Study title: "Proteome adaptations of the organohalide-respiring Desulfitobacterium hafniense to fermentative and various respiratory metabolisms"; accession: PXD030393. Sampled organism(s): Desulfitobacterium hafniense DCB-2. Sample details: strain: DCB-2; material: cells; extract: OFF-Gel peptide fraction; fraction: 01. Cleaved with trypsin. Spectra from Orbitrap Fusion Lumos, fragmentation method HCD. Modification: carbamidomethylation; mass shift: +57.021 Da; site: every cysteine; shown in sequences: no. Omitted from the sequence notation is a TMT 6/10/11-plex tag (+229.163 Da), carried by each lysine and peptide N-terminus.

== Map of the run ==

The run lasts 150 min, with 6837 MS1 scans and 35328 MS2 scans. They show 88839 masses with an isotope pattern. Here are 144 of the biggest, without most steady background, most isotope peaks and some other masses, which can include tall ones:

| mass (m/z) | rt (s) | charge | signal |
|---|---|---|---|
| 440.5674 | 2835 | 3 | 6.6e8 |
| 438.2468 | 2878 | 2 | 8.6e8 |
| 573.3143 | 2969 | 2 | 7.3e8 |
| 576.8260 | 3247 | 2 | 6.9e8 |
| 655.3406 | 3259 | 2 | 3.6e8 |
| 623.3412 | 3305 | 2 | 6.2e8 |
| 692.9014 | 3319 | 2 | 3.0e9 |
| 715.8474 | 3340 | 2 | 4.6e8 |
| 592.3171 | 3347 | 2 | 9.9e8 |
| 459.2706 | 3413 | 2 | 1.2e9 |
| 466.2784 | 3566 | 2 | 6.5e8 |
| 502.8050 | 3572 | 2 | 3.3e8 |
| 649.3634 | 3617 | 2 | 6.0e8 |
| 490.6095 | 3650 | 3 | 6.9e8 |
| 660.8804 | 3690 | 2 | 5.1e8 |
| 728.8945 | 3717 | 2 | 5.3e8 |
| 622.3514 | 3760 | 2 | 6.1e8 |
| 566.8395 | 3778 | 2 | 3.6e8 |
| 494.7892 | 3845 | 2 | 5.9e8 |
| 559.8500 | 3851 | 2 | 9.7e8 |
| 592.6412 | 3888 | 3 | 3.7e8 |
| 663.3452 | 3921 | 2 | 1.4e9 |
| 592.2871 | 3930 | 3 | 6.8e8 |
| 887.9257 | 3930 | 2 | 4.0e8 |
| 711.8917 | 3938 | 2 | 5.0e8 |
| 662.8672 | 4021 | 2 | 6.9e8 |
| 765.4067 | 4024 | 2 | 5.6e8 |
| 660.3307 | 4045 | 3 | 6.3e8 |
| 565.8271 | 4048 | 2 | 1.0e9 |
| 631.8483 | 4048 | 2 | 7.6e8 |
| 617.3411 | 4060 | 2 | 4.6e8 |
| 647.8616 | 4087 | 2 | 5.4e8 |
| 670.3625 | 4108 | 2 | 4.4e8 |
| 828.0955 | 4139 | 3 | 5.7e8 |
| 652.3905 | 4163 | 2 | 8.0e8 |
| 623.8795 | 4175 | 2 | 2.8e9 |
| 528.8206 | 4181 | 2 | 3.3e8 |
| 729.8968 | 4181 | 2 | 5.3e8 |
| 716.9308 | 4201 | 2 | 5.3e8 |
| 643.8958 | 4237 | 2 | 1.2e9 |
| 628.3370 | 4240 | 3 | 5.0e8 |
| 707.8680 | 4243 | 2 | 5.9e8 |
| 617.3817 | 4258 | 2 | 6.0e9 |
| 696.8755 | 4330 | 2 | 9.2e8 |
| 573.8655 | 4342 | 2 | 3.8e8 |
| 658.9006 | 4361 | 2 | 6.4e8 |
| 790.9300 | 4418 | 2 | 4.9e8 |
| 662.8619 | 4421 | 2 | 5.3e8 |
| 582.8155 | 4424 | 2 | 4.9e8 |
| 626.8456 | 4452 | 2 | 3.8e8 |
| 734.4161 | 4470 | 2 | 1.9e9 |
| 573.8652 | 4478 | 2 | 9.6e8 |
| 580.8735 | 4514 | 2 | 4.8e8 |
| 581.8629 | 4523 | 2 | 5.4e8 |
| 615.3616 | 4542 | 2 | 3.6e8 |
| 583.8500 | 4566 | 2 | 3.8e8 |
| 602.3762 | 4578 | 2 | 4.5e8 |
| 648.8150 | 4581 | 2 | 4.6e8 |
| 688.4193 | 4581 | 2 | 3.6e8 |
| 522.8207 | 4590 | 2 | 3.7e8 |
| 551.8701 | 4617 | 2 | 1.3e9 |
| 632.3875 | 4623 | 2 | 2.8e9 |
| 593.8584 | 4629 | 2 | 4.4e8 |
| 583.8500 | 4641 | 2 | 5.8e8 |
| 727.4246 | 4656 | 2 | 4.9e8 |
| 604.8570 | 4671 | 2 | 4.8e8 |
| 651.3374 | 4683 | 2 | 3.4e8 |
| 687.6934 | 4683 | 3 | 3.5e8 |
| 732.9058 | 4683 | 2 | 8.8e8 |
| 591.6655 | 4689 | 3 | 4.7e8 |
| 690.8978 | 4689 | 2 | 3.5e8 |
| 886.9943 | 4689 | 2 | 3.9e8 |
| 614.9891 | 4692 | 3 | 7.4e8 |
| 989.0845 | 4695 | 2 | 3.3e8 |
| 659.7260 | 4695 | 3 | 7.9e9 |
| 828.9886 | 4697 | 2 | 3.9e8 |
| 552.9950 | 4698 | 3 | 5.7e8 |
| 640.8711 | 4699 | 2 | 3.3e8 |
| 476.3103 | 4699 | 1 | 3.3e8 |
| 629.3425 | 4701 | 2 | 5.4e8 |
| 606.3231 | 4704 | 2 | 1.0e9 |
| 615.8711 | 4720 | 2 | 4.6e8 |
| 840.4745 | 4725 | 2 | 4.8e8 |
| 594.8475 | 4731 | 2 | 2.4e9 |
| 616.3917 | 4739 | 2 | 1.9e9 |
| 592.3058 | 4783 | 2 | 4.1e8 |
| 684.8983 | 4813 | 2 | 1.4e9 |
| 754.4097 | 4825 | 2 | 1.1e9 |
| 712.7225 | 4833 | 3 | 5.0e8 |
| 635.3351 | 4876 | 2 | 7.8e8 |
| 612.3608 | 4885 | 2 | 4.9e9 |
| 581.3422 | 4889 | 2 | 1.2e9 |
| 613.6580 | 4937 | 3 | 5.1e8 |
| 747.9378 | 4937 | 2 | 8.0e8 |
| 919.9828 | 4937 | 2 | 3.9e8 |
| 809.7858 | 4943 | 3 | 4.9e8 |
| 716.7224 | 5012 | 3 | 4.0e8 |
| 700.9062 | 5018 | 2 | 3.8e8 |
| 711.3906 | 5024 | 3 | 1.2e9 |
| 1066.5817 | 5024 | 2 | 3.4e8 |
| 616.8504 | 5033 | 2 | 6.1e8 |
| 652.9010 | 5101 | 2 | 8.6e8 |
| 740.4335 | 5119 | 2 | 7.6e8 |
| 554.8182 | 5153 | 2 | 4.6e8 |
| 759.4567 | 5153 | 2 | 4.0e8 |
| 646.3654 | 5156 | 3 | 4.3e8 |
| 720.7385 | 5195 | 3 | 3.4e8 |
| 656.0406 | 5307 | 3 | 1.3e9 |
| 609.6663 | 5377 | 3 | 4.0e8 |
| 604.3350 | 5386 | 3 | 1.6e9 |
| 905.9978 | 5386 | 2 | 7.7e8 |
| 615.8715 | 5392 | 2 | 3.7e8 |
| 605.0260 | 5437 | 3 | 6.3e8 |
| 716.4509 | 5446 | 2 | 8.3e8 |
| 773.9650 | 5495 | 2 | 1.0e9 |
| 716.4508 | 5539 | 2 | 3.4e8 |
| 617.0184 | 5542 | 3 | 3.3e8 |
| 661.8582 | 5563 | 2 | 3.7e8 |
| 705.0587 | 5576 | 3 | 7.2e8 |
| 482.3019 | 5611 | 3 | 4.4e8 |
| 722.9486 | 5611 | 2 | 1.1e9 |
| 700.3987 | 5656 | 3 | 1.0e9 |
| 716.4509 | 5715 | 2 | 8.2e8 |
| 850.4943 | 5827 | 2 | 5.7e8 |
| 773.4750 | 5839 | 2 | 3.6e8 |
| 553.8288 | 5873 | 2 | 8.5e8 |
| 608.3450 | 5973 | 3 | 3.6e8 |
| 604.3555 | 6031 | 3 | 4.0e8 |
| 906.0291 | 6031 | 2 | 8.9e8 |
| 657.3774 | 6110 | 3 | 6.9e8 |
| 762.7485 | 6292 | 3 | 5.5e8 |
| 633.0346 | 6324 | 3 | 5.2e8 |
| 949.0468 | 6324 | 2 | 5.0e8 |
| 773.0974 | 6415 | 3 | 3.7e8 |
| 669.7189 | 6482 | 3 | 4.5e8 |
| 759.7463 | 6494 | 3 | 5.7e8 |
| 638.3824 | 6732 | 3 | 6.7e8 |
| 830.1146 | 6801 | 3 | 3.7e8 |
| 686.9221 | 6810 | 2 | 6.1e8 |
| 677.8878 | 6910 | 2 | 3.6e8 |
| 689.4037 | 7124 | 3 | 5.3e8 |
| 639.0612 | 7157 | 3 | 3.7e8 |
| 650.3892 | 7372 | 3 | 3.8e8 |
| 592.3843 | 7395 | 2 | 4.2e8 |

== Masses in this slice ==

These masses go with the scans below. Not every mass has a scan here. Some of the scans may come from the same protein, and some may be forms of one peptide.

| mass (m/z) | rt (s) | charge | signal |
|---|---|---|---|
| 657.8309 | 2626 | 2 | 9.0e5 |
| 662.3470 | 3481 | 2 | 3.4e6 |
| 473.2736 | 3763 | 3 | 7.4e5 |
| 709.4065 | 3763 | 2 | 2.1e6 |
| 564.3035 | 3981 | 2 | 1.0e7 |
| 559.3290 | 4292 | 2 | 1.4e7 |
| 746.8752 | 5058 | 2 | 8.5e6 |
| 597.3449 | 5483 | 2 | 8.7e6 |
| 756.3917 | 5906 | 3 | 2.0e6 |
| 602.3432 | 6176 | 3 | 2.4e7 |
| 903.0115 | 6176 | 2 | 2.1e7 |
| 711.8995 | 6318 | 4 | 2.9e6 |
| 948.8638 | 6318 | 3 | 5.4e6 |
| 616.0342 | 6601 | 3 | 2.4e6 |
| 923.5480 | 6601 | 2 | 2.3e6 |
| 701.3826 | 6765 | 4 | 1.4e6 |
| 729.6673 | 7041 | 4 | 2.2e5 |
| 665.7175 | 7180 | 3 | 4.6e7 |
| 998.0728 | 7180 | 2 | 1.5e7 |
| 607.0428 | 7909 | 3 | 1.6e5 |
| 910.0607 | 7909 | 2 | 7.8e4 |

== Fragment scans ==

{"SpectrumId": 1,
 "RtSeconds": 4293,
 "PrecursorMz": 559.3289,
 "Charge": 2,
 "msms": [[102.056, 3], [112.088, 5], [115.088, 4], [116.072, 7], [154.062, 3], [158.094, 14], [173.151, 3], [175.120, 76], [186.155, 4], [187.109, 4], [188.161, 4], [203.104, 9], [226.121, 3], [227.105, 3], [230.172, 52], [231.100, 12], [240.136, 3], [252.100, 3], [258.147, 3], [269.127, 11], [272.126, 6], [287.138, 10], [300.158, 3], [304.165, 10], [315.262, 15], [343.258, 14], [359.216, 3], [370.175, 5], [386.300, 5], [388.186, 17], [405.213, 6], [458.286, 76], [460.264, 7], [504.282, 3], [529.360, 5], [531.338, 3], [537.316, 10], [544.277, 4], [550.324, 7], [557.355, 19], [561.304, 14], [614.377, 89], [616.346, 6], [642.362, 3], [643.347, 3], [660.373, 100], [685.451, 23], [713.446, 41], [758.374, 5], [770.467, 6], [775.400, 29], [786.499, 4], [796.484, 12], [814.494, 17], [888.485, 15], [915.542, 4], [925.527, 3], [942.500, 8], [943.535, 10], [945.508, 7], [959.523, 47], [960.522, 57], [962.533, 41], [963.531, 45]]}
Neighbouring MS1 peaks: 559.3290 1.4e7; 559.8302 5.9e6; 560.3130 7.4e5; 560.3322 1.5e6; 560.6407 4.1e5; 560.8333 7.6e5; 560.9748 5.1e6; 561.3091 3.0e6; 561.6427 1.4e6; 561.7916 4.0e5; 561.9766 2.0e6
Assigned peaks:
| m/z | ion |
|---|---|
| 175.120 | y1 +R |
| 304.165 | y2 +E |
| 405.213 | y3 +T |
| 504.282 | y4 +V |
| 561.304 | y5 +G |
| 660.373 | y6 +V |
| 775.400 | y7 +D |
| 343.258 | b1 +L |
| 458.286 | b2 +D |
| 557.355 | b3 +V |
| 614.377 | b4 +G |
| 713.446 | b5 +V |
| 814.494 | b6 +T |
| 943.535 | b7 +E |
| 158.094 | y1-17 |
| 287.138 | y2-17 |
| 388.186 | y3-17 |
| 544.277 | y5-17 |
| 642.362 | y6-18 |
| 643.347 | y6-17 |
| 758.374 | y7-17 |
| 796.484 | b6-18 |
| 925.527 | b7-18 |
| 315.262 | a1 |
| 529.360 | a3 |
| 685.451 | a5 |
| 786.499 | a6 |
| 915.542 | a7 |
| 550.324 | prec-18^2+ |
| 203.104 | internal TE-28 |
| 231.100 | internal TE |
| 240.136 | internal GVT-18 |
| 258.147 | internal GVT |
| 272.126 | internal DVG |
| 102.056 | imm. E |
| 112.088 | imm. R-17 |
| 230.172 | whole tag |
Likeliest peptide: LDVGVTER
Match confidence: very strong
Protein: Pseudouridine synthase (Dhaf_4022, B8FT16)

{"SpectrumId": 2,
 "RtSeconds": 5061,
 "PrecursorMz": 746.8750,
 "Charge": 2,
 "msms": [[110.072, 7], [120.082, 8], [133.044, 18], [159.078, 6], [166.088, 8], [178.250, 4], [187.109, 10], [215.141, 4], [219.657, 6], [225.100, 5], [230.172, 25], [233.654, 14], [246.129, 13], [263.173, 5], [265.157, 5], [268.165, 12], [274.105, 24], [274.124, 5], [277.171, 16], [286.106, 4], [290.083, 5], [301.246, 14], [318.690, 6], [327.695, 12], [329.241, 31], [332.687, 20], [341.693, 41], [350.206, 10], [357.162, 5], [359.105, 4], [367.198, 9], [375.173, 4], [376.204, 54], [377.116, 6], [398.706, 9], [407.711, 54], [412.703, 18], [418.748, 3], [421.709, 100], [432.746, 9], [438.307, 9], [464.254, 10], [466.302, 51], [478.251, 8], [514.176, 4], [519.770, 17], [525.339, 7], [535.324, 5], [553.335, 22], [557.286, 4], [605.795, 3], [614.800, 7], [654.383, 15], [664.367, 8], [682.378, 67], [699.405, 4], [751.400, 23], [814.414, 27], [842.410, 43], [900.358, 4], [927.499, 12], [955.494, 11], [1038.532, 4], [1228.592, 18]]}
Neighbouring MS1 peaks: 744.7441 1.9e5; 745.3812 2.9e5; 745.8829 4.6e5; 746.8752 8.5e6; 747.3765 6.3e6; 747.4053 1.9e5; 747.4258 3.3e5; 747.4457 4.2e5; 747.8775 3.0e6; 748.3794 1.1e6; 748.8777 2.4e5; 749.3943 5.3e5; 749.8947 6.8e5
Assigned peaks:
| m/z | ion |
|---|---|
| 166.088 | y1 +F |
| 265.157 | y2 +V |
| 329.241 | b1 +V |
| 466.302 | b2 +H |
| 553.335 | b3 +S |
| 682.378 | b4 +E |
| 842.410 | b5 +C |
| 421.709 | b5^2+ |
| 955.494 | b6 +L |
| 478.251 | b6^2+ |
| 557.286 | b8^2+ +TG |
| 1228.592 | b9 +D |
| 614.800 | b9^2+ |
| 535.324 | b3-18 |
| 664.367 | b4-18 |
| 412.703 | b5-18^2+ |
| 1038.532 | b7-18 |
| 519.770 | b7-18^2+ |
| 605.795 | b9-18^2+ |
| 301.246 | a1 |
| 438.307 | a2 |
| 525.339 | a3 |
| 654.383 | a4 |
| 814.414 | a5 |
| 927.499 | a6 |
| 159.078 | internal TG |
| 215.141 | internal LT |
| 225.100 | internal HS |
| 246.129 | internal CL-28 |
| 274.105 | internal TGD |
| 274.124 | internal CL |
| 290.083 | internal EC |
| 357.162 | internal CLT-18 |
| 359.105 | internal SEC-18 |
| 375.173 | internal CLT |
| 377.116 | internal SEC |
| 514.176 | internal HSEC |
| 110.072 | imm. H |
| 120.082 | imm. F |
| 133.044 | imm. C(cam) |
| 230.172 | whole tag |
Likeliest peptide: VHSECLTGDVF
Match confidence: very strong
Protein: Riboflavin biosynthesis protein RibBA (ribBA, B8FXB5)

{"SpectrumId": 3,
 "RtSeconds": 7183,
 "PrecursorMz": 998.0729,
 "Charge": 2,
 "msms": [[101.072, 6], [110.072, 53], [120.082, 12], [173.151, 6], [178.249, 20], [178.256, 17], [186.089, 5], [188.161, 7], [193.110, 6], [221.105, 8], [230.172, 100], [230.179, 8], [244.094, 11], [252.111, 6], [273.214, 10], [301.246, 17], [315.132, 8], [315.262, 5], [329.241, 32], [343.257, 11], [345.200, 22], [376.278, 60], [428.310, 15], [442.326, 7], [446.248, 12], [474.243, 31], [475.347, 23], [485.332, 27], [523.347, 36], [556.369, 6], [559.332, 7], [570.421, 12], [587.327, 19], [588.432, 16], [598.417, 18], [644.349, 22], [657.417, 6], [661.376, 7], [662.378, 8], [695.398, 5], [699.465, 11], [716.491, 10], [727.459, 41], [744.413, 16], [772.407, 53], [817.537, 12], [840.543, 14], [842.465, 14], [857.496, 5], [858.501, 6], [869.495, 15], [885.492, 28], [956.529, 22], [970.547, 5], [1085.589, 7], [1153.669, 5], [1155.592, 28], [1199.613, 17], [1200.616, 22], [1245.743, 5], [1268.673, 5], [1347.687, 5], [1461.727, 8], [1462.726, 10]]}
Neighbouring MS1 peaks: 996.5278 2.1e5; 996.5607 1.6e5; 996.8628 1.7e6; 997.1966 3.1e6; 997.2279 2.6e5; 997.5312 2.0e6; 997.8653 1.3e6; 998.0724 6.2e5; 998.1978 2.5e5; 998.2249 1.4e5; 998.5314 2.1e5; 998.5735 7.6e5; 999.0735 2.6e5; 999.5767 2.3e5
Assigned peaks:
| m/z | ion |
|---|---|
| 376.278 | y1 +K |
| 523.347 | y2 +F |
| 695.398 | y4 +GD |
| 842.465 | y5 +F |
| 1155.592 | y8 +PTD |
| 1268.673 | y9 +L |
| 329.241 | b1 +V |
| 428.310 | b2 +V |
| 485.332 | b3 +G |
| 598.417 | b4 +I |
| 727.459 | b5 +E |
| 840.543 | b6 +L |
| 1153.669 | b9 +PTD |
| 301.246 | a1 |
| 570.421 | a4 |
| 699.465 | a5 |
| 120.082 | imm. F |
| 230.172 | whole tag |
Likeliest peptide: VVGIELPTDFGDFK
Match confidence: very strong
Protein: Riboflavin biosynthesis protein RibBA (ribBA, B8FXB5)

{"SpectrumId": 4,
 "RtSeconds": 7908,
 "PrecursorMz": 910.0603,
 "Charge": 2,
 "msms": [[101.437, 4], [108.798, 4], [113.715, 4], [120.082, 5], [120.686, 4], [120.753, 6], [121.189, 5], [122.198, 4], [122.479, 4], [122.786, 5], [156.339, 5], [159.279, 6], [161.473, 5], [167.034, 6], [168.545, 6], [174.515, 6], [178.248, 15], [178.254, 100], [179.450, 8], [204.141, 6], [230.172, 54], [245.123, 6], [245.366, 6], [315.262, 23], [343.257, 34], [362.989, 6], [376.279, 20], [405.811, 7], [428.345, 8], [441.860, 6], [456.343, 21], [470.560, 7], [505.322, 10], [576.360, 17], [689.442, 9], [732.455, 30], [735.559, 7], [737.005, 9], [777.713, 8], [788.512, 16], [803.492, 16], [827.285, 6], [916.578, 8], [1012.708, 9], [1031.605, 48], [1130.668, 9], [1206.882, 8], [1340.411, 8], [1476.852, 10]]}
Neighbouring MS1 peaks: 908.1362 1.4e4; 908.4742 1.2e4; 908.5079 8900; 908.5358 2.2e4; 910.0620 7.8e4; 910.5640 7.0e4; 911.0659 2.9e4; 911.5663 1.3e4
Assigned peaks:
| m/z | ion |
|---|---|
| 376.279 | y1 +K |
| 505.322 | y2 +E |
| 576.360 | y3 +A |
| 689.442 | y4 +L |
| 788.512 | y5 +V |
| 1476.852 | y11 |
| 343.257 | b1 +L |
| 456.343 | b2 +L |
| 732.455 | b4 +FE |
| 803.492 | b5 +A |
| 916.578 | b6 +L |
| 1031.605 | b7 +D |
| 1130.668 | b8 +V |
| 315.262 | a1 |
| 428.345 | a2 |
| 120.082 | imm. F |
| 230.172 | whole tag |
Likeliest peptide: LLFEALDVLAEK
Match confidence: very strong
Protein: Serine protease (Dhaf_3307, B8G2H5)

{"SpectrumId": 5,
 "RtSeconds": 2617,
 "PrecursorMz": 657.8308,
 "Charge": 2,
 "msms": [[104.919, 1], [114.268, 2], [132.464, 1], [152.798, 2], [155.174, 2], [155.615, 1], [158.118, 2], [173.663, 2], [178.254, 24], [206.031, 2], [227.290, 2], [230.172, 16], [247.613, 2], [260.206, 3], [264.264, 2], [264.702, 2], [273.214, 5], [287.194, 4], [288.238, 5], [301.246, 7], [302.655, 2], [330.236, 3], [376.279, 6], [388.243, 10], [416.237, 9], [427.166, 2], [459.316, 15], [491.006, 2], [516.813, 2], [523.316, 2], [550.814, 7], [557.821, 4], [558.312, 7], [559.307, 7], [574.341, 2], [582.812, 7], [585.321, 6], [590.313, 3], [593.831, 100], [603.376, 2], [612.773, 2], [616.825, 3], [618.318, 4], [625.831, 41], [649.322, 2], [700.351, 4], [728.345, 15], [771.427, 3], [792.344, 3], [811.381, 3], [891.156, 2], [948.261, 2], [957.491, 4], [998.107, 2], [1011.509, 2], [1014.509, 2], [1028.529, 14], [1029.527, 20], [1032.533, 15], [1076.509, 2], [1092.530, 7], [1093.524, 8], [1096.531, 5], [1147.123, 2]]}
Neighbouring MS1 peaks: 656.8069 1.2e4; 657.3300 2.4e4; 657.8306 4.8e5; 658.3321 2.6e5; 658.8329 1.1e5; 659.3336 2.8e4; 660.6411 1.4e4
Assigned peaks:
| m/z | ion |
|---|---|
| 376.279 | y1 +K |
| 523.316 | y2 +M[Oxidation] |
| 287.194 | b1 +G |
| 416.237 | b2 +E |
| 792.344 | b5 +M[Oxidation]ND |
| 459.316 | y2-64 |
| 574.341 | y3-64 |
| 728.345 | b5-64 |
| 388.243 | a2 |
| 625.831 | prec-64^2+ |
| 649.322 | prec-17^2+ |
| 230.172 | whole tag |
Likeliest peptide: GEM[Oxidation]NDM[Oxidation]K
Match confidence: strong
Protein: Ferrous iron transport protein B (Dhaf_3459, B8FQ16)

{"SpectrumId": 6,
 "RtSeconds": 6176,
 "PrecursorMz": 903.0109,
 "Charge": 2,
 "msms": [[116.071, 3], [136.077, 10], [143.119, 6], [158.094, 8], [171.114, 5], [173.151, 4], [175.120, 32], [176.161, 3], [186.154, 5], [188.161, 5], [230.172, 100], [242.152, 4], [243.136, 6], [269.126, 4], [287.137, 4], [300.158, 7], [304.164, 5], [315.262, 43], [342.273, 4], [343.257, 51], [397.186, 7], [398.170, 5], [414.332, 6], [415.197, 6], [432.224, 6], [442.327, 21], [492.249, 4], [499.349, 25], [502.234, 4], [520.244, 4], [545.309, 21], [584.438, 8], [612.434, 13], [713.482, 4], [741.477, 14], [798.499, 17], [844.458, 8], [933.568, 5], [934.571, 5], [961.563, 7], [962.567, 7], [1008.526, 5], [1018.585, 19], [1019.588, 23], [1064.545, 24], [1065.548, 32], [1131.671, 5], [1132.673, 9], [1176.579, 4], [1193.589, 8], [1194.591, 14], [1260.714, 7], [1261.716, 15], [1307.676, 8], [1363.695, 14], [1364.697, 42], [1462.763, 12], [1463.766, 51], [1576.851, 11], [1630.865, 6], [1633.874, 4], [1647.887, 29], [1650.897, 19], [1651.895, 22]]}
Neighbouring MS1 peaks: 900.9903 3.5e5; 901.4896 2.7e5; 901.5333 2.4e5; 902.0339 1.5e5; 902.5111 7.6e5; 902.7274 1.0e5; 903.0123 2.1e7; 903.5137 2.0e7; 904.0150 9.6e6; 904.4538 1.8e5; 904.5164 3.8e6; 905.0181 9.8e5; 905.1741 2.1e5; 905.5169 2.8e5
Assigned peaks:
| m/z | ion |
|---|---|
| 175.120 | y1 +R |
| 304.164 | y2 +E |
| 432.224 | y3 +Q |
| 545.309 | y4 +I |
| 844.458 | y7 +GLE |
| 1064.545 | y9 +GY |
| 1193.589 | y10 +E |
| 1363.695 | y12 +GL |
| 1462.763 | y13 +V |
| 343.257 | b1 +I |
| 442.327 | b2 +V |
| 499.349 | b3 +G |
| 612.434 | b4 +L |
| 741.477 | b5 +E |
| 798.499 | b6 +G |
| 961.563 | b7 +Y |
| 1018.585 | b8 +G |
| 1131.671 | b9 +L |
| 1260.714 | b10 +E |
| 158.094 | y1-17 |
| 287.137 | y2-17 |
| 415.197 | y3-17 |
| 315.262 | a1 |
| 414.332 | a2 |
| 584.438 | a4 |
| 713.482 | a5 |
| 933.568 | a7 |
| 143.119 | internal GL-28 |
| 171.114 | internal GL |
| 242.152 | internal IQ |
| 243.136 | internal LE |
| 300.158 | internal GLE |
| 136.077 | imm. Y |
| 230.172 | whole tag |
| 934.571 | a7 iso1 |
| 962.567 | b7 iso1 |
| 1019.588 | b8 iso1 |
Likeliest peptide: IVGLEGYGLEIQER
Match confidence: very strong
Protein: Riboflavin biosynthesis protein RibBA (ribBA, B8FXB5)

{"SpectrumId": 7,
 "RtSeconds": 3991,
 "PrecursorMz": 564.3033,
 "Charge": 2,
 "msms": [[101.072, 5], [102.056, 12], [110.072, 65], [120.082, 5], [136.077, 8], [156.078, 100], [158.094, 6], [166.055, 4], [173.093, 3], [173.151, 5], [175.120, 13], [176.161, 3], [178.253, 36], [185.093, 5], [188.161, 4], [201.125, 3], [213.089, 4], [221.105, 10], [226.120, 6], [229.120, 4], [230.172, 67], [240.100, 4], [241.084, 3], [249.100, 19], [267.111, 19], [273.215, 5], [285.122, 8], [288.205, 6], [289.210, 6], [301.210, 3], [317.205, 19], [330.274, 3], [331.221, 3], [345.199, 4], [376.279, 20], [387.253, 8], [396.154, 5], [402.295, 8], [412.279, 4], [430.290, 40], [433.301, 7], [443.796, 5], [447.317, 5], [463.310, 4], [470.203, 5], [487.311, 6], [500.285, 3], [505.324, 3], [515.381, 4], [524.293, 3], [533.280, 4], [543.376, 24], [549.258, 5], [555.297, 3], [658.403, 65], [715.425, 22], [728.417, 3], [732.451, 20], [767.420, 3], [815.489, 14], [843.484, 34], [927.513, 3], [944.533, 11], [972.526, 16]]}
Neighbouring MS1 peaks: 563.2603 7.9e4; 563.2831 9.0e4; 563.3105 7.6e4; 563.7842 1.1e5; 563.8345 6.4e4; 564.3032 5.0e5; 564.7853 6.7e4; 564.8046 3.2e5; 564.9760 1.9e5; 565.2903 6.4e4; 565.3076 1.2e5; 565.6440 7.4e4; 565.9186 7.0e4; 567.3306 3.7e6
Assigned peaks:
| m/z | ion |
|---|---|
| 156.078 | y1 +H |
| 285.122 | y2 +E |
| 470.203 | y4 +GQ |
| 317.205 | b1 +S |
| 430.290 | b2 +L |
| 543.376 | b3 +L |
| 658.403 | b4 +D |
| 715.425 | b5 +G |
| 843.484 | b6 +Q |
| 972.526 | b7 +E |
| 267.111 | y2-18 |
| 396.154 | y3-17 |
| 412.279 | b2-18 |
| 289.210 | a1 |
| 402.295 | a2 |
| 515.381 | a3 |
| 815.489 | a6 |
| 944.533 | a7 |
| 555.297 | prec-18^2+ |
| 201.125 | internal LD-28 |
| 229.120 | internal LD |
| 101.072 | imm. Q |
| 102.056 | imm. E |
| 110.072 | imm. H |
| 230.172 | whole tag |
Likeliest peptide: SLLDGQEH
Match confidence: very strong
Protein: Riboflavin biosynthesis protein RibBA (ribBA, B8FXB5)

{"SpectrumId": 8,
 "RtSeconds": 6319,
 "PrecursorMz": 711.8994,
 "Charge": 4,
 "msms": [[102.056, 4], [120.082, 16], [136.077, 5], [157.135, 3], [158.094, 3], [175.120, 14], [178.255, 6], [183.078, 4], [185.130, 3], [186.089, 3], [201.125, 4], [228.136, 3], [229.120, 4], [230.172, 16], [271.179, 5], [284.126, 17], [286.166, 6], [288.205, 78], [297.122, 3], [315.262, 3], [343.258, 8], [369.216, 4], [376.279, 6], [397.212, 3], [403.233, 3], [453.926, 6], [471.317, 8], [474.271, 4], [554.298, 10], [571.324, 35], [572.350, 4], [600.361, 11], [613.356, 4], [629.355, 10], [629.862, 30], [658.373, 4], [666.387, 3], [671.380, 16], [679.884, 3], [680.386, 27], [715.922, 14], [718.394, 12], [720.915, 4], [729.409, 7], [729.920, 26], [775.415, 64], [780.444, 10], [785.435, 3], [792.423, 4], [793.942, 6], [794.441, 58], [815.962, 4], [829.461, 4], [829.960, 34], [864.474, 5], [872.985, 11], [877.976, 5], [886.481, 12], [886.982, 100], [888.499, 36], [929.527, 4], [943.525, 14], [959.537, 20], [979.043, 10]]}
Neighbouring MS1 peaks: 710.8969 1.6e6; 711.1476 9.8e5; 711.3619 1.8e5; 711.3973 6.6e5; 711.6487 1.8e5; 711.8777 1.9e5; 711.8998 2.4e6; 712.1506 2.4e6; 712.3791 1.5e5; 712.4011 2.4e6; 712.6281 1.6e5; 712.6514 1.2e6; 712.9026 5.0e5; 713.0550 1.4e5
Assigned peaks:
| m/z | ion |
|---|---|
| 175.120 | y1 +R |
| 288.205 | y2 +L |
| 403.233 | y3 +D |
| 474.271 | y4 +A |
| 571.324 | y5 +P |
| 286.166 | y5^2+ |
| 718.394 | y6 +F |
| 775.415 | y7 +G |
| 888.499 | y8 +L |
| 959.537 | y9 +A |
| 629.355 | y12^2+ +ANL |
| 793.942 | y15^2+ +TVE |
| 343.258 | b1 +L |
| 471.317 | b2 +Q |
| 600.361 | b3 +E |
| 729.409 | b4 +E |
| 572.350 | b6^2+ +GK |
| 629.862 | b7^2+ +D |
| 680.386 | b8^2+ +T |
| 729.920 | b9^2+ +V |
| 794.441 | b10^2+ +E |
| 829.960 | b11^2+ +A |
| 886.982 | b12^2+ +N |
| 943.525 | b13^2+ +L |
| 979.043 | b14^2+ +A |
| 158.094 | y1-17 |
| 271.179 | y2-17 |
| 554.298 | y5-17 |
| 671.380 | b8-18^2+ |
| 720.915 | b9-18^2+ |
| 785.435 | b10-18^2+ |
| 877.976 | b12-18^2+ |
| 315.262 | a1 |
| 157.135 | internal LA-28 |
| 185.130 | internal LA |
| 186.089 | internal AN |
| 201.125 | internal TV |
| 228.136 | internal NL |
| 229.120 | internal VE |
| 284.126 | internal PAD |
| 397.212 | internal PADL |
| 102.056 | imm. E |
| 120.082 | imm. F |
| 230.172 | whole tag |
Likeliest peptide: LQEEGKDTVEANLALGFPADLR
Match confidence: very strong
Protein: Riboflavin biosynthesis protein RibBA (ribBA, B8FXB5)

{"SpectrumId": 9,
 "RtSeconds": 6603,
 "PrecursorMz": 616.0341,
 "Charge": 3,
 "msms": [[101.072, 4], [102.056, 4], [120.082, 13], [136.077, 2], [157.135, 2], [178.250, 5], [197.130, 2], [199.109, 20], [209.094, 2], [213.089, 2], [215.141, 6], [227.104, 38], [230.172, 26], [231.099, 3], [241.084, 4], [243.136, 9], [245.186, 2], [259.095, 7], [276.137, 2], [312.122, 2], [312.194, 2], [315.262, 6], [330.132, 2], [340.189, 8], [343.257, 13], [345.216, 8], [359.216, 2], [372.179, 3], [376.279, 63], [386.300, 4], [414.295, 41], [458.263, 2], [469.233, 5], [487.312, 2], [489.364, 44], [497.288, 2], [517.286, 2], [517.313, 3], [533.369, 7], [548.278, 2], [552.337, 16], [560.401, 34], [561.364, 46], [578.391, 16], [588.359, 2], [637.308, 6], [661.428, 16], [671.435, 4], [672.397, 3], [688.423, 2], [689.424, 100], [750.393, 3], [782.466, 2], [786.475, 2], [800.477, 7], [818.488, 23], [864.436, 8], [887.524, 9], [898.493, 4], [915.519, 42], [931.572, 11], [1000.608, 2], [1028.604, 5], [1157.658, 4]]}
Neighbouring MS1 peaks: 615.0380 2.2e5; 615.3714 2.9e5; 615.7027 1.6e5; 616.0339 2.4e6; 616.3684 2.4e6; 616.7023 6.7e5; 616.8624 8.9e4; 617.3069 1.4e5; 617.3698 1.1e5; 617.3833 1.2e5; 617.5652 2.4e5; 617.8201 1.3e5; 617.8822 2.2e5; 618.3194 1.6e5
Assigned peaks:
| m/z | ion |
|---|---|
| 376.279 | y1 +K |
| 489.364 | y2 +L |
| 245.186 | y2^2+ |
| 560.401 | y3 +A |
| 818.488 | y5 +EE |
| 931.572 | y6 +I |
| 343.257 | b1 +L |
| 414.295 | b2 +A |
| 561.364 | b3 +F |
| 689.424 | b4 +Q |
| 786.475 | b5 +P |
| 915.519 | b6 +E |
| 1028.604 | b7 +I |
| 1157.658 | b8 +E |
| 671.435 | y4-18 |
| 800.477 | y5-18 |
| 672.397 | b4-17 |
| 898.493 | b6-17 |
| 315.262 | a1 |
| 386.300 | a2 |
| 533.369 | a3 |
| 661.428 | a4 |
| 887.524 | a6 |
| 1000.608 | a7 |
| 199.109 | internal PE-28 |
| 209.094 | internal PE-18 |
| 215.141 | internal EI-28 |
| 227.104 | internal PE |
| 231.099 | internal EE-28 |
| 241.084 | internal EE-18 |
| 243.136 | internal EI |
| 259.095 | internal EE |
| 276.137 | internal FQ |
| 312.122 | internal EEA-18 |
| 330.132 | internal EEA |
| 340.189 | internal PEI |
| 372.179 | internal EIE |
| 469.233 | internal PEIE |
| 101.072 | imm. Q |
| 102.056 | imm. E |
| 120.082 | imm. F |
| 230.172 | whole tag |
Likeliest peptide: LAFQPEIEEALK
Match confidence: very strong
Protein: Ferrous iron transport protein B (Dhaf_3459, B8FQ16)

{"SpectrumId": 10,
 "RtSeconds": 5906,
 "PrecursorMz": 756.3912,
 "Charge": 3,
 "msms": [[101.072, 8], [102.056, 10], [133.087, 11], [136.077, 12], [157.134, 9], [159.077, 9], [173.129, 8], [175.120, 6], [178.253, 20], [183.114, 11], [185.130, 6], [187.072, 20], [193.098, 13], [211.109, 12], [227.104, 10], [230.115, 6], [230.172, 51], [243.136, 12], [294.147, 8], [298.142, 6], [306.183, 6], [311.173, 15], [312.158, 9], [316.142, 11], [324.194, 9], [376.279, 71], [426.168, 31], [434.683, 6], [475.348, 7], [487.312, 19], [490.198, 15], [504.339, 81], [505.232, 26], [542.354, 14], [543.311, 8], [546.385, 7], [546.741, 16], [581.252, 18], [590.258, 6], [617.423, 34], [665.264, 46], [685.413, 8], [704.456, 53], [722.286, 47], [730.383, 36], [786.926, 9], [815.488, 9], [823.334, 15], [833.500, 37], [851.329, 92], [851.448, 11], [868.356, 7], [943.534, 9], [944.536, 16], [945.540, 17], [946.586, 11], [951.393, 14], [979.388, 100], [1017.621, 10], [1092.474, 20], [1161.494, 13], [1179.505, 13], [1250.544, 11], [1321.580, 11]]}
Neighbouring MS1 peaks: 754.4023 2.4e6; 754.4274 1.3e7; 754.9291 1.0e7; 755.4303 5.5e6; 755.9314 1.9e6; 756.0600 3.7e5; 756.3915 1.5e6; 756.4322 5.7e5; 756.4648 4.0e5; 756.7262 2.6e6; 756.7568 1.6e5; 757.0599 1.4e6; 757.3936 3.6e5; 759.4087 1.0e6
Assigned peaks:
| m/z | ion |
|---|---|
| 376.279 | y1 +K |
| 504.339 | y2 +Q |
| 617.423 | y3 +I |
| 704.456 | y4 +S |
| 833.500 | y5 +E |
| 946.586 | y6 +L |
| 1017.621 | y7 +A |
| 505.232 | b2 +CD |
| 665.264 | b3 +C |
| 722.286 | b4 +G |
| 851.329 | b5 +E |
| 979.388 | b6 +Q |
| 1092.474 | b7 +L |
| 1179.505 | b8 +S |
| 1250.544 | b9 +A |
| 1321.580 | b10 +A |
| 487.312 | y2-17 |
| 815.488 | y5-18 |
| 1161.494 | b8-18 |
| 823.334 | a5 |
| 951.393 | a6 |
| 157.134 | internal AL-28 |
| 159.077 | internal SA |
| 185.130 | internal AL |
| 187.072 | internal GE |
| 230.115 | internal SAA |
| 243.136 | internal LE |
| 101.072 | imm. Q |
| 102.056 | imm. E |
| 230.172 | whole tag |
Likeliest peptide: CDCGEQLSAALESIQK
Match confidence: very strong
Protein: Riboflavin biosynthesis protein RibBA (ribBA, B8FXB5)

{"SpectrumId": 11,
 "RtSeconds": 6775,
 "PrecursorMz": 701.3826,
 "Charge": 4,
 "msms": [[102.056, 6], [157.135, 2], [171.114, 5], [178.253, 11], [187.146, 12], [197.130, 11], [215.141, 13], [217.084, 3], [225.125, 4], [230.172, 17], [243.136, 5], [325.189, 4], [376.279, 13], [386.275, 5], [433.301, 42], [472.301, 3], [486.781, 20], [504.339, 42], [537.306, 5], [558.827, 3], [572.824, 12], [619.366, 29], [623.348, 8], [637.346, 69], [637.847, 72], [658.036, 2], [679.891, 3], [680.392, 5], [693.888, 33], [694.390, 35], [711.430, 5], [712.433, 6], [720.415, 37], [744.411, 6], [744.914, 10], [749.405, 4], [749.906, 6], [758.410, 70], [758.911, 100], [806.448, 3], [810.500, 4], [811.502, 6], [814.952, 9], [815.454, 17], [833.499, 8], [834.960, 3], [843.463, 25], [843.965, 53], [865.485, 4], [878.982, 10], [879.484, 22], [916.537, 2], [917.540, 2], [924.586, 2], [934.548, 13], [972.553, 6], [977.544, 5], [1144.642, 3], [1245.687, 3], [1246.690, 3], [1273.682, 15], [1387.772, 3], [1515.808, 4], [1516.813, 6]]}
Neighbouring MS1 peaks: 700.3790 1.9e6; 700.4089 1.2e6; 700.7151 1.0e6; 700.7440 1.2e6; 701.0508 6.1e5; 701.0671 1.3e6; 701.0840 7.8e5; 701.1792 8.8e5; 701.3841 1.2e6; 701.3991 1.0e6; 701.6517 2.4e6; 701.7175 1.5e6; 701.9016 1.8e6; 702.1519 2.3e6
Assigned peaks: none
Likeliest peptide: no reliable match

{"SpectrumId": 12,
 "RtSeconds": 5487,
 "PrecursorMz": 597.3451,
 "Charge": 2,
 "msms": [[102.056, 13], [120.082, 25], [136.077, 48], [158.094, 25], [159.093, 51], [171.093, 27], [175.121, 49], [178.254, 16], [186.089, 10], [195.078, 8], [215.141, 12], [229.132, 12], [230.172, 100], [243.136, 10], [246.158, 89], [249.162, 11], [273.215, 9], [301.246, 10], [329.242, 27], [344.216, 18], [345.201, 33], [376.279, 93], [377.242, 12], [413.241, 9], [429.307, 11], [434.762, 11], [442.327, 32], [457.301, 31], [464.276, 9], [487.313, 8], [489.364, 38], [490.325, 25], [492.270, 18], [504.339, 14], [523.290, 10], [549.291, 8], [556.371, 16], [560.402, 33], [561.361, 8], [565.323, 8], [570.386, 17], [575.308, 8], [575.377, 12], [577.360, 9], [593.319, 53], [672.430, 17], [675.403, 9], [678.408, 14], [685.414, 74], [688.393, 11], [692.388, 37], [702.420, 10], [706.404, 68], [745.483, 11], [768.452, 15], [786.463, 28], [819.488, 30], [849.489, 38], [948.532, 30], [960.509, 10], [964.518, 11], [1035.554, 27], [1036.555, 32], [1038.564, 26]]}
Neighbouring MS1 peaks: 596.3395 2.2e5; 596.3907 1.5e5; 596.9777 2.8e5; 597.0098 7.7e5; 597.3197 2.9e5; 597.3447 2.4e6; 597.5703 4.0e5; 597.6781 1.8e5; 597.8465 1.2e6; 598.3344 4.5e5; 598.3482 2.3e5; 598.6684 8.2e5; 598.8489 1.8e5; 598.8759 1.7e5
Assigned peaks:
| m/z | ion |
|---|---|
| 175.121 | y1 +R |
| 246.158 | y2 +A |
| 702.420 | y6 |
| 849.489 | y7 +F |
| 345.201 | b1 +D |
| 492.270 | b2 +F |
| 593.319 | b3 +T |
| 706.404 | b4 +L |
| 819.488 | b5 +L |
| 948.532 | b6 +E |
| 158.094 | y1-17 |
| 229.132 | y2-17 |
| 575.308 | b3-18 |
| 688.393 | b4-18 |
| 464.276 | a2 |
| 565.323 | a3 |
| 678.408 | a4 |
| 102.056 | imm. E |
| 120.082 | imm. F |
| 230.172 | whole tag |
Likeliest peptide: DFTLLEAR
Match confidence: very strong
Protein: Pseudouridine synthase (Dhaf_4022, B8FT16)

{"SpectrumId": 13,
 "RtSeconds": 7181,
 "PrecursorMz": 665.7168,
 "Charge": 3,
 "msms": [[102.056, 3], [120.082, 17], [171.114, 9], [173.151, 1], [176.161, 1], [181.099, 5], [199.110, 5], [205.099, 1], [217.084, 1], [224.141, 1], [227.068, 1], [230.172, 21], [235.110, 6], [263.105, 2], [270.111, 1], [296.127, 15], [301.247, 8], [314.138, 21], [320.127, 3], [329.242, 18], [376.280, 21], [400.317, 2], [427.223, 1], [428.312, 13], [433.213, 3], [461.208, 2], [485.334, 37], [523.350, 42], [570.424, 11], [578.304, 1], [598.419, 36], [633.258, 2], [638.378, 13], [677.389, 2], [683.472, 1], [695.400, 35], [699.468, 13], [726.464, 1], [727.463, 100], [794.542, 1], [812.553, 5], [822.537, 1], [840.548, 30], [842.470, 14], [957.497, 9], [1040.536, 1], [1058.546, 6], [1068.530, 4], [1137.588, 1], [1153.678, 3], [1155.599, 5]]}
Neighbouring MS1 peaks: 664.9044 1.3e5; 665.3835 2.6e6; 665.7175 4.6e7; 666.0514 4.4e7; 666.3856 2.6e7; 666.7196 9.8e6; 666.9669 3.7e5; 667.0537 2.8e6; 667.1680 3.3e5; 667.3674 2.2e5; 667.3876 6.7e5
The same neutral mass as scan 3, in a different charge state and at about the same time. Recurring here: that scan's b5, b6, b9, y1, y2, y4, y5 and y8.
Assigned peaks:
| m/z | ion |
|---|---|
| 376.280 | y1 +K |
| 523.350 | y2 +F |
| 638.378 | y3 +D |
| 695.400 | y4 +G |
| 842.470 | y5 +F |
| 957.497 | y6 +D |
| 1058.546 | y7 +T |
| 1155.599 | y8 +P |
| 578.304 | y8^2+ |
| 329.242 | b1 +V |
| 428.312 | b2 +V |
| 485.334 | b3 +G |
| 598.419 | b4 +I |
| 727.463 | b5 +E |
| 840.548 | b6 +L |
| 1153.678 | b9 +PTD |
| 677.389 | y4-18 |
| 1040.536 | y7-18 |
| 1137.588 | y8-18 |
| 822.537 | b6-18 |
| 301.247 | a1 |
| 400.317 | a2 |
| 570.424 | a4 |
| 699.468 | a5 |
| 812.553 | a6 |
| 171.114 | internal GI |
| 181.099 | internal PT-18 |
| 199.110 | internal PT |
| 205.099 | internal FG |
| 217.084 | internal TD |
| 235.110 | internal DF-28 |
| 263.105 | internal DF |
| 296.127 | internal PTD-18 |
| 314.138 | internal PTD |
| 320.127 | internal DFG |
| 427.223 | internal LPTD |
| 461.208 | internal PTDF |
| 633.258 | internal PTDFGD |
| 102.056 | imm. E |
| 120.082 | imm. F |
| 230.172 | whole tag |
Likeliest peptide: VVGIELPTDFGDFK
Match confidence: very strong
Protein: Riboflavin biosynthesis protein RibBA (ribBA, B8FXB5)

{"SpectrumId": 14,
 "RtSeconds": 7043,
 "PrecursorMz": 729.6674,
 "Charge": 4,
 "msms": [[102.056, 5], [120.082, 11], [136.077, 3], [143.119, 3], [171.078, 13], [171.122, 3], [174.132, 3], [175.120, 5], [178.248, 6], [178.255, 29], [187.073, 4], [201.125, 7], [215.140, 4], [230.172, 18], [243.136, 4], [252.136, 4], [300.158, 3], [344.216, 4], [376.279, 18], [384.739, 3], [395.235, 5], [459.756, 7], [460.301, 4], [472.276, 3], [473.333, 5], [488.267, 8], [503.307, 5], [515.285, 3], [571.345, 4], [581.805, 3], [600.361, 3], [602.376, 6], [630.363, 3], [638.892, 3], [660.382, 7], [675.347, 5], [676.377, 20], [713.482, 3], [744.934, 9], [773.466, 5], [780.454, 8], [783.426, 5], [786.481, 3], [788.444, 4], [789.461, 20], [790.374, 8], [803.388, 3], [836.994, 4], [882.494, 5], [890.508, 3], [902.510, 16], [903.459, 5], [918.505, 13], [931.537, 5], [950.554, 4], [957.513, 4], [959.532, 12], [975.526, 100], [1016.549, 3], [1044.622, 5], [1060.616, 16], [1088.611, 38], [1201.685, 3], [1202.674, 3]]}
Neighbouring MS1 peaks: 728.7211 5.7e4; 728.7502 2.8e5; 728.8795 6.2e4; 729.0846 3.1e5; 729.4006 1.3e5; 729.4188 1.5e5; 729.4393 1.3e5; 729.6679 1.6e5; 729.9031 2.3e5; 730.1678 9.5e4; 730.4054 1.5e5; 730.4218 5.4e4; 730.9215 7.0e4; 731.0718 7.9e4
Assigned peaks:
| m/z | ion |
|---|---|
| 175.120 | y1 +R |
| 675.347 | y6 |
| 790.374 | y7 +D |
| 903.459 | y8 +I |
| 1016.549 | y9 +I |
| 344.216 | b1 +N |
| 638.892 | b7^2+ |
| 744.934 | b9^2+ +PD |
| 780.454 | b10^2+ +A |
| 836.994 | b11^2+ +I |
| 950.554 | b13^2+ +IN |
| 102.056 | imm. E |
| 136.077 | imm. Y |
| 230.172 | whole tag |
Likeliest peptide: NYLIGEKPDAIINIIDGSNLER
Match confidence: strong
Protein: Ferrous iron transport protein B (Dhaf_3459, B8FQ16)

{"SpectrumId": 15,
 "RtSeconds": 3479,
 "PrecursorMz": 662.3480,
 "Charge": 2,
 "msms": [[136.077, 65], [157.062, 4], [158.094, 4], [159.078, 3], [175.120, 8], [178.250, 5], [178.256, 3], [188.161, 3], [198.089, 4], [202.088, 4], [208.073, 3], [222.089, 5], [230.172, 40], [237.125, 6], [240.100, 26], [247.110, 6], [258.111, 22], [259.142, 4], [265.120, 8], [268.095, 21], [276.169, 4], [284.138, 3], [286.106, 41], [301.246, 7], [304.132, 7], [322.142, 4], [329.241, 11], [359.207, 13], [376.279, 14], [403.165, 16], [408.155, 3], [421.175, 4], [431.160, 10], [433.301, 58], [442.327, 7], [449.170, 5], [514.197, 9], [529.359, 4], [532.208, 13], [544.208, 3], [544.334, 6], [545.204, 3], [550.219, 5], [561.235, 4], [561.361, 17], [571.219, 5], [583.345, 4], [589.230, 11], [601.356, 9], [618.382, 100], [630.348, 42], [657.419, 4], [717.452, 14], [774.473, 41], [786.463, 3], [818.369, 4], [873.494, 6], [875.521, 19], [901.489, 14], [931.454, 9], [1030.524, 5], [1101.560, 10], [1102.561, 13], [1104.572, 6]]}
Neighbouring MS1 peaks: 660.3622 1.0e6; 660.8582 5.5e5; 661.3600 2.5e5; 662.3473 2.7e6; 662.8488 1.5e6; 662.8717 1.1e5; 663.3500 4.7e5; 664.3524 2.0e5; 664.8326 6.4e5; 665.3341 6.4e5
Assigned peaks:
| m/z | ion |
|---|---|
| 175.120 | y1 +R |
| 276.169 | y2 +T |
| 329.241 | b1 +V |
| 442.327 | b2 +L |
| 529.359 | b3 +S |
| 657.419 | b4 +Q |
| 786.463 | b5 +E |
| 901.489 | b6 +D |
| 158.094 | y1-17 |
| 259.142 | y2-17 |
| 359.207 | y3-64 |
| 818.369 | y7-64 |
| 931.454 | y8-64 |
| 1030.524 | b7-18 |
| 301.246 | a1 |
| 873.494 | a6 |
| 630.348 | prec-64^2+ |
| 230.172 | whole tag |
Likeliest peptide: VLSQEDM[Oxidation]TR
Match confidence: strong
Protein: histidine kinase (Dhaf_4780, B8FZ23)

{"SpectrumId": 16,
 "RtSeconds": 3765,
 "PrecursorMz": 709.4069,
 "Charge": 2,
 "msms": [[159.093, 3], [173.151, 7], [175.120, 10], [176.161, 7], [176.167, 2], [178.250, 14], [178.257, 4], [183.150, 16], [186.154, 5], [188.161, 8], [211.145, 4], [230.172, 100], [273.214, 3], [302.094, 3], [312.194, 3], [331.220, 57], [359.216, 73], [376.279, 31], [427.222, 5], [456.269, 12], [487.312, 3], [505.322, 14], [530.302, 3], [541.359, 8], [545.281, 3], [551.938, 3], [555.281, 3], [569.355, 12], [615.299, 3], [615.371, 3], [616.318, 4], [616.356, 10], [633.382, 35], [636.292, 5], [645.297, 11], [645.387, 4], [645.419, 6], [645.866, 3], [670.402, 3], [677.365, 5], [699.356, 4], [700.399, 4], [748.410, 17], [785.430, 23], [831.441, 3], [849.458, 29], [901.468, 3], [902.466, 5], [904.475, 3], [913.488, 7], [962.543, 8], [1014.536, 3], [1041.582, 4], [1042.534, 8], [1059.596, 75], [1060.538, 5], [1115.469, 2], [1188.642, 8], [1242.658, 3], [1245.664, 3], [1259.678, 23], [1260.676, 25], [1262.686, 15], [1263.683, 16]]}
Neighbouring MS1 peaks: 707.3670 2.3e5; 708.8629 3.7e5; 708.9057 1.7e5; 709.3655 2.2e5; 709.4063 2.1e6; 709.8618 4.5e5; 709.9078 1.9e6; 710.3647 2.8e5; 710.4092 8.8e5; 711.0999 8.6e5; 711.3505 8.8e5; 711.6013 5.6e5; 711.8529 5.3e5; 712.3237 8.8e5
Assigned peaks:
| m/z | ion |
|---|---|
| 376.279 | y1 +K |
| 505.322 | y2 +E |
| 633.382 | y3 +Q |
| 748.410 | y4 +D |
| 849.458 | y5 +T |
| 962.543 | y6 +I |
| 1059.596 | y7 +P |
| 530.302 | y7^2+ |
| 359.216 | b1 +E |
| 456.269 | b2 +P |
| 569.355 | b3 +I |
| 670.402 | b4 +T |
| 785.430 | b5 +D |
| 913.488 | b6 +Q |
| 1042.534 | b7 +E |
| 487.312 | y2-18 |
| 615.371 | y3-18 |
| 616.356 | y3-17 |
| 831.441 | y5-18 |
| 1041.582 | y7-18 |
| 331.220 | a1 |
| 541.359 | a3 |
| 1014.536 | a7 |
| 700.399 | prec-18^2+ |
| 183.150 | internal PI-28 |
| 211.145 | internal PI |
| 312.194 | internal PIT |
| 427.222 | internal PITD |
| 555.281 | internal PITDQ |
| 230.172 | whole tag |
Likeliest peptide: EPITDQEK
Match confidence: very strong
Protein: Nitroreductase (Dhaf_2131, B8FS29)

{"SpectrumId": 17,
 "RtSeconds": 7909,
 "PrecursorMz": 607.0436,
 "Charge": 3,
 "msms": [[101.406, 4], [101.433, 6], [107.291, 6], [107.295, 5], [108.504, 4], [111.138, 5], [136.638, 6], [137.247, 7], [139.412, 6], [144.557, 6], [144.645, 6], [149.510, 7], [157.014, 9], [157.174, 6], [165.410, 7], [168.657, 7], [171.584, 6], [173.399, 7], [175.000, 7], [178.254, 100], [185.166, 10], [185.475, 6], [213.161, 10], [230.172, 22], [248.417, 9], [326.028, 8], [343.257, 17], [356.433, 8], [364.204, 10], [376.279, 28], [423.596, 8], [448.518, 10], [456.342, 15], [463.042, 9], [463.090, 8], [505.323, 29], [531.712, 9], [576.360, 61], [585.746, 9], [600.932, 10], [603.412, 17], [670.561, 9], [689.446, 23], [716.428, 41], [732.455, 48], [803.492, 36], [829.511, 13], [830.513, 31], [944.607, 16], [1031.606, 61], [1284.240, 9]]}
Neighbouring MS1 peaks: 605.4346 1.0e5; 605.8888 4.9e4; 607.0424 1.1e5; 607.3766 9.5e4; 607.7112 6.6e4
The same neutral mass as scan 4, at another charge and at about the same time. Shared peaks include scan 4's b2, b4, b5, b7, y1, y2, y3 and y4.
Assigned peaks:
| m/z | ion |
|---|---|
| 376.279 | y1 +K |
| 505.323 | y2 +E |
| 576.360 | y3 +A |
| 689.446 | y4 +L |
| 343.257 | b1 +L |
| 456.342 | b2 +L |
| 603.412 | b3 +F |
| 732.455 | b4 +E |
| 803.492 | b5 +A |
| 1031.606 | b7 +LD |
| 185.166 | internal VL-28 |
| 213.161 | internal VL |
| 230.172 | whole tag |
Likeliest peptide: LLFEALDVLAEK
Match confidence: very strong
Protein: Serine protease (Dhaf_3307, B8G2H5)

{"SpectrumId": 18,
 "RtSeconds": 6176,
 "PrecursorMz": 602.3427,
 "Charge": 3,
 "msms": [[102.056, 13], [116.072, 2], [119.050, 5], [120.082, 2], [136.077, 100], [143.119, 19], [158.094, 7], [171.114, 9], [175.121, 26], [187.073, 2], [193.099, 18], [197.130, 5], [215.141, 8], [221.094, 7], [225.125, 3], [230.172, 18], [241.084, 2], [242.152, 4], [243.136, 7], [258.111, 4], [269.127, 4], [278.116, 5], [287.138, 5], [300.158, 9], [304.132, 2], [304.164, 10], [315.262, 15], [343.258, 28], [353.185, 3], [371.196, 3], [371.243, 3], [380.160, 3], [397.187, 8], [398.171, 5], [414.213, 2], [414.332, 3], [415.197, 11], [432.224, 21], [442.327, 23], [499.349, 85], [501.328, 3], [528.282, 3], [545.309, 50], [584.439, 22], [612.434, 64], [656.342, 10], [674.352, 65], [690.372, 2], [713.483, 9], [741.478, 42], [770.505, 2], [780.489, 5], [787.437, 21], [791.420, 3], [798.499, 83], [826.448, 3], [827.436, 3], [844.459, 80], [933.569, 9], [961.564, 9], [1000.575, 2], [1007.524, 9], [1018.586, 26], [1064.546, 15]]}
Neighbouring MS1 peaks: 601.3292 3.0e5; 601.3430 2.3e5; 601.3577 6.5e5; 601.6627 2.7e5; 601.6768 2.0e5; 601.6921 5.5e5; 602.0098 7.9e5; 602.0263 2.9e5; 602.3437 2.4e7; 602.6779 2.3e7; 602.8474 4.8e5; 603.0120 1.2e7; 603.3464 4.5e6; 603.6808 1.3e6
Same neutral mass as scan 6, at another charge and at about the same time. The peaks in common include scan 6's b7, b8, y1, y2, y3, y4, y7 and y9.
Assigned peaks:
| m/z | ion |
|---|---|
| 175.121 | y1 +R |
| 304.164 | y2 +E |
| 432.224 | y3 +Q |
| 545.309 | y4 +I |
| 674.352 | y5 +E |
| 787.437 | y6 +L |
| 844.459 | y7 +G |
| 1007.524 | y8 +Y |
| 1064.546 | y9 +G |
| 343.258 | b1 +I |
| 442.327 | b2 +V |
| 499.349 | b3 +G |
| 612.434 | b4 +L |
| 741.478 | b5 +E |
| 798.499 | b6 +G |
| 961.564 | b7 +Y |
| 1018.586 | b8 +G |
| 158.094 | y1-17 |
| 287.138 | y2-17 |
| 414.213 | y3-18 |
| 415.197 | y3-17 |
| 528.282 | y4-17 |
| 656.342 | y5-18 |
| 826.448 | y7-18 |
| 827.436 | y7-17 |
| 780.489 | b6-18 |
| 1000.575 | b8-18 |
| 315.262 | a1 |
| 414.332 | a2 |
| 584.439 | a4 |
| 713.483 | a5 |
| 770.505 | a6 |
| 933.569 | a7 |
| 143.119 | internal GL-28 |
| 171.114 | internal GL |
| 187.073 | internal EG |
| 193.099 | internal GY-28 |
| 215.141 | internal LE-28 |
| 221.094 | internal GY |
| 225.125 | internal LE-18 |
| 242.152 | internal IQ |
| 243.136 | internal LE |
| 258.111 | internal QE |
| 278.116 | internal GYG |
| 300.158 | internal GLE |
| 353.185 | internal EIQ-18 |
| 371.196 | internal EIQ |
| 102.056 | imm. E |
| 136.077 | imm. Y |
| 230.172 | whole tag |
Likeliest peptide: IVGLEGYGLEIQER
Match confidence: very strong
Protein: Riboflavin biosynthesis protein RibBA (ribBA, B8FXB5)

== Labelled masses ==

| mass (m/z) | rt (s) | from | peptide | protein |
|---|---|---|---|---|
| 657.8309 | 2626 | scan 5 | GEM[Oxidation]NDM[Oxidation]K | Ferrous iron transport protein B (B8FQ16) |
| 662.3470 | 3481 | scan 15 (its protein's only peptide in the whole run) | VLSQEDM[Oxidation]TR | histidine kinase (B8FZ23) (rests on one peptide) |
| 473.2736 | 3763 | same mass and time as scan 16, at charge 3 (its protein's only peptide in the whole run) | EPITDQEK | Nitroreductase (B8FS29) (rests on one peptide) |
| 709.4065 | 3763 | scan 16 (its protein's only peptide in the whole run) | EPITDQEK | Nitroreductase (B8FS29) (rests on one peptide) |
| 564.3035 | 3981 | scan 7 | SLLDGQEH | ribBA |
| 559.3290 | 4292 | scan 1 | LDVGVTER | Pseudouridine synthase (B8FT16) |
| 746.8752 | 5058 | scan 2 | VHSECLTGDVF | ribBA |
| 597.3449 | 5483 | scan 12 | DFTLLEAR | Pseudouridine synthase (B8FT16) |
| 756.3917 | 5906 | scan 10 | CDCGEQLSAALESIQK | ribBA |
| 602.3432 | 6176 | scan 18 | IVGLEGYGLEIQER | ribBA |
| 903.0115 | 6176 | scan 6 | IVGLEGYGLEIQER | ribBA |
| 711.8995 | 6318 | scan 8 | LQEEGKDTVEANLALGFPADLR | ribBA |
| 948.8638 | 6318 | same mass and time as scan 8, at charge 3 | LQEEGKDTVEANLALGFPADLR | ribBA |
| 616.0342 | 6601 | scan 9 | LAFQPEIEEALK | Ferrous iron transport protein B (B8FQ16) |
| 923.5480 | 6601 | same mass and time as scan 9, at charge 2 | LAFQPEIEEALK | Ferrous iron transport protein B (B8FQ16) |
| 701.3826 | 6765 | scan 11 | unknown | - |
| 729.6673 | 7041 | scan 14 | NYLIGEKPDAIINIIDGSNLER | Ferrous iron transport protein B (B8FQ16) |
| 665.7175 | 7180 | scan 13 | VVGIELPTDFGDFK | ribBA |
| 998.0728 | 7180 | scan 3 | VVGIELPTDFGDFK | ribBA |
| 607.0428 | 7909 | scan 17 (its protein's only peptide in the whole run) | LLFEALDVLAEK | Serine protease (B8G2H5) (rests on one peptide) |
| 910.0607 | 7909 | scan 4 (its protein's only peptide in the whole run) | LLFEALDVLAEK | Serine protease (B8G2H5) (rests on one peptide) |

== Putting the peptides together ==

- Scans 1 and 12: 2 peptides of Pseudouridine synthase (Dhaf_4022, B8FT16). These scans cover residues 45-52 and 248-255 of its 334 residues.
- Scans 2, 3, 6, 7, 8, 10, 13 and 18: 6 peptides of Riboflavin biosynthesis protein RibBA (ribBA, B8FXB5). These scans cover residues 210-223, 229-236, 254-264, 269-284, 311-332 and 359-372 of its 402 residues.
- Scans 5, 9 and 14: 3 peptides of Ferrous iron transport protein B (Dhaf_3459, B8FQ16). These scans cover residues 73-94, 171-182 and 642-648 of its 715 residues.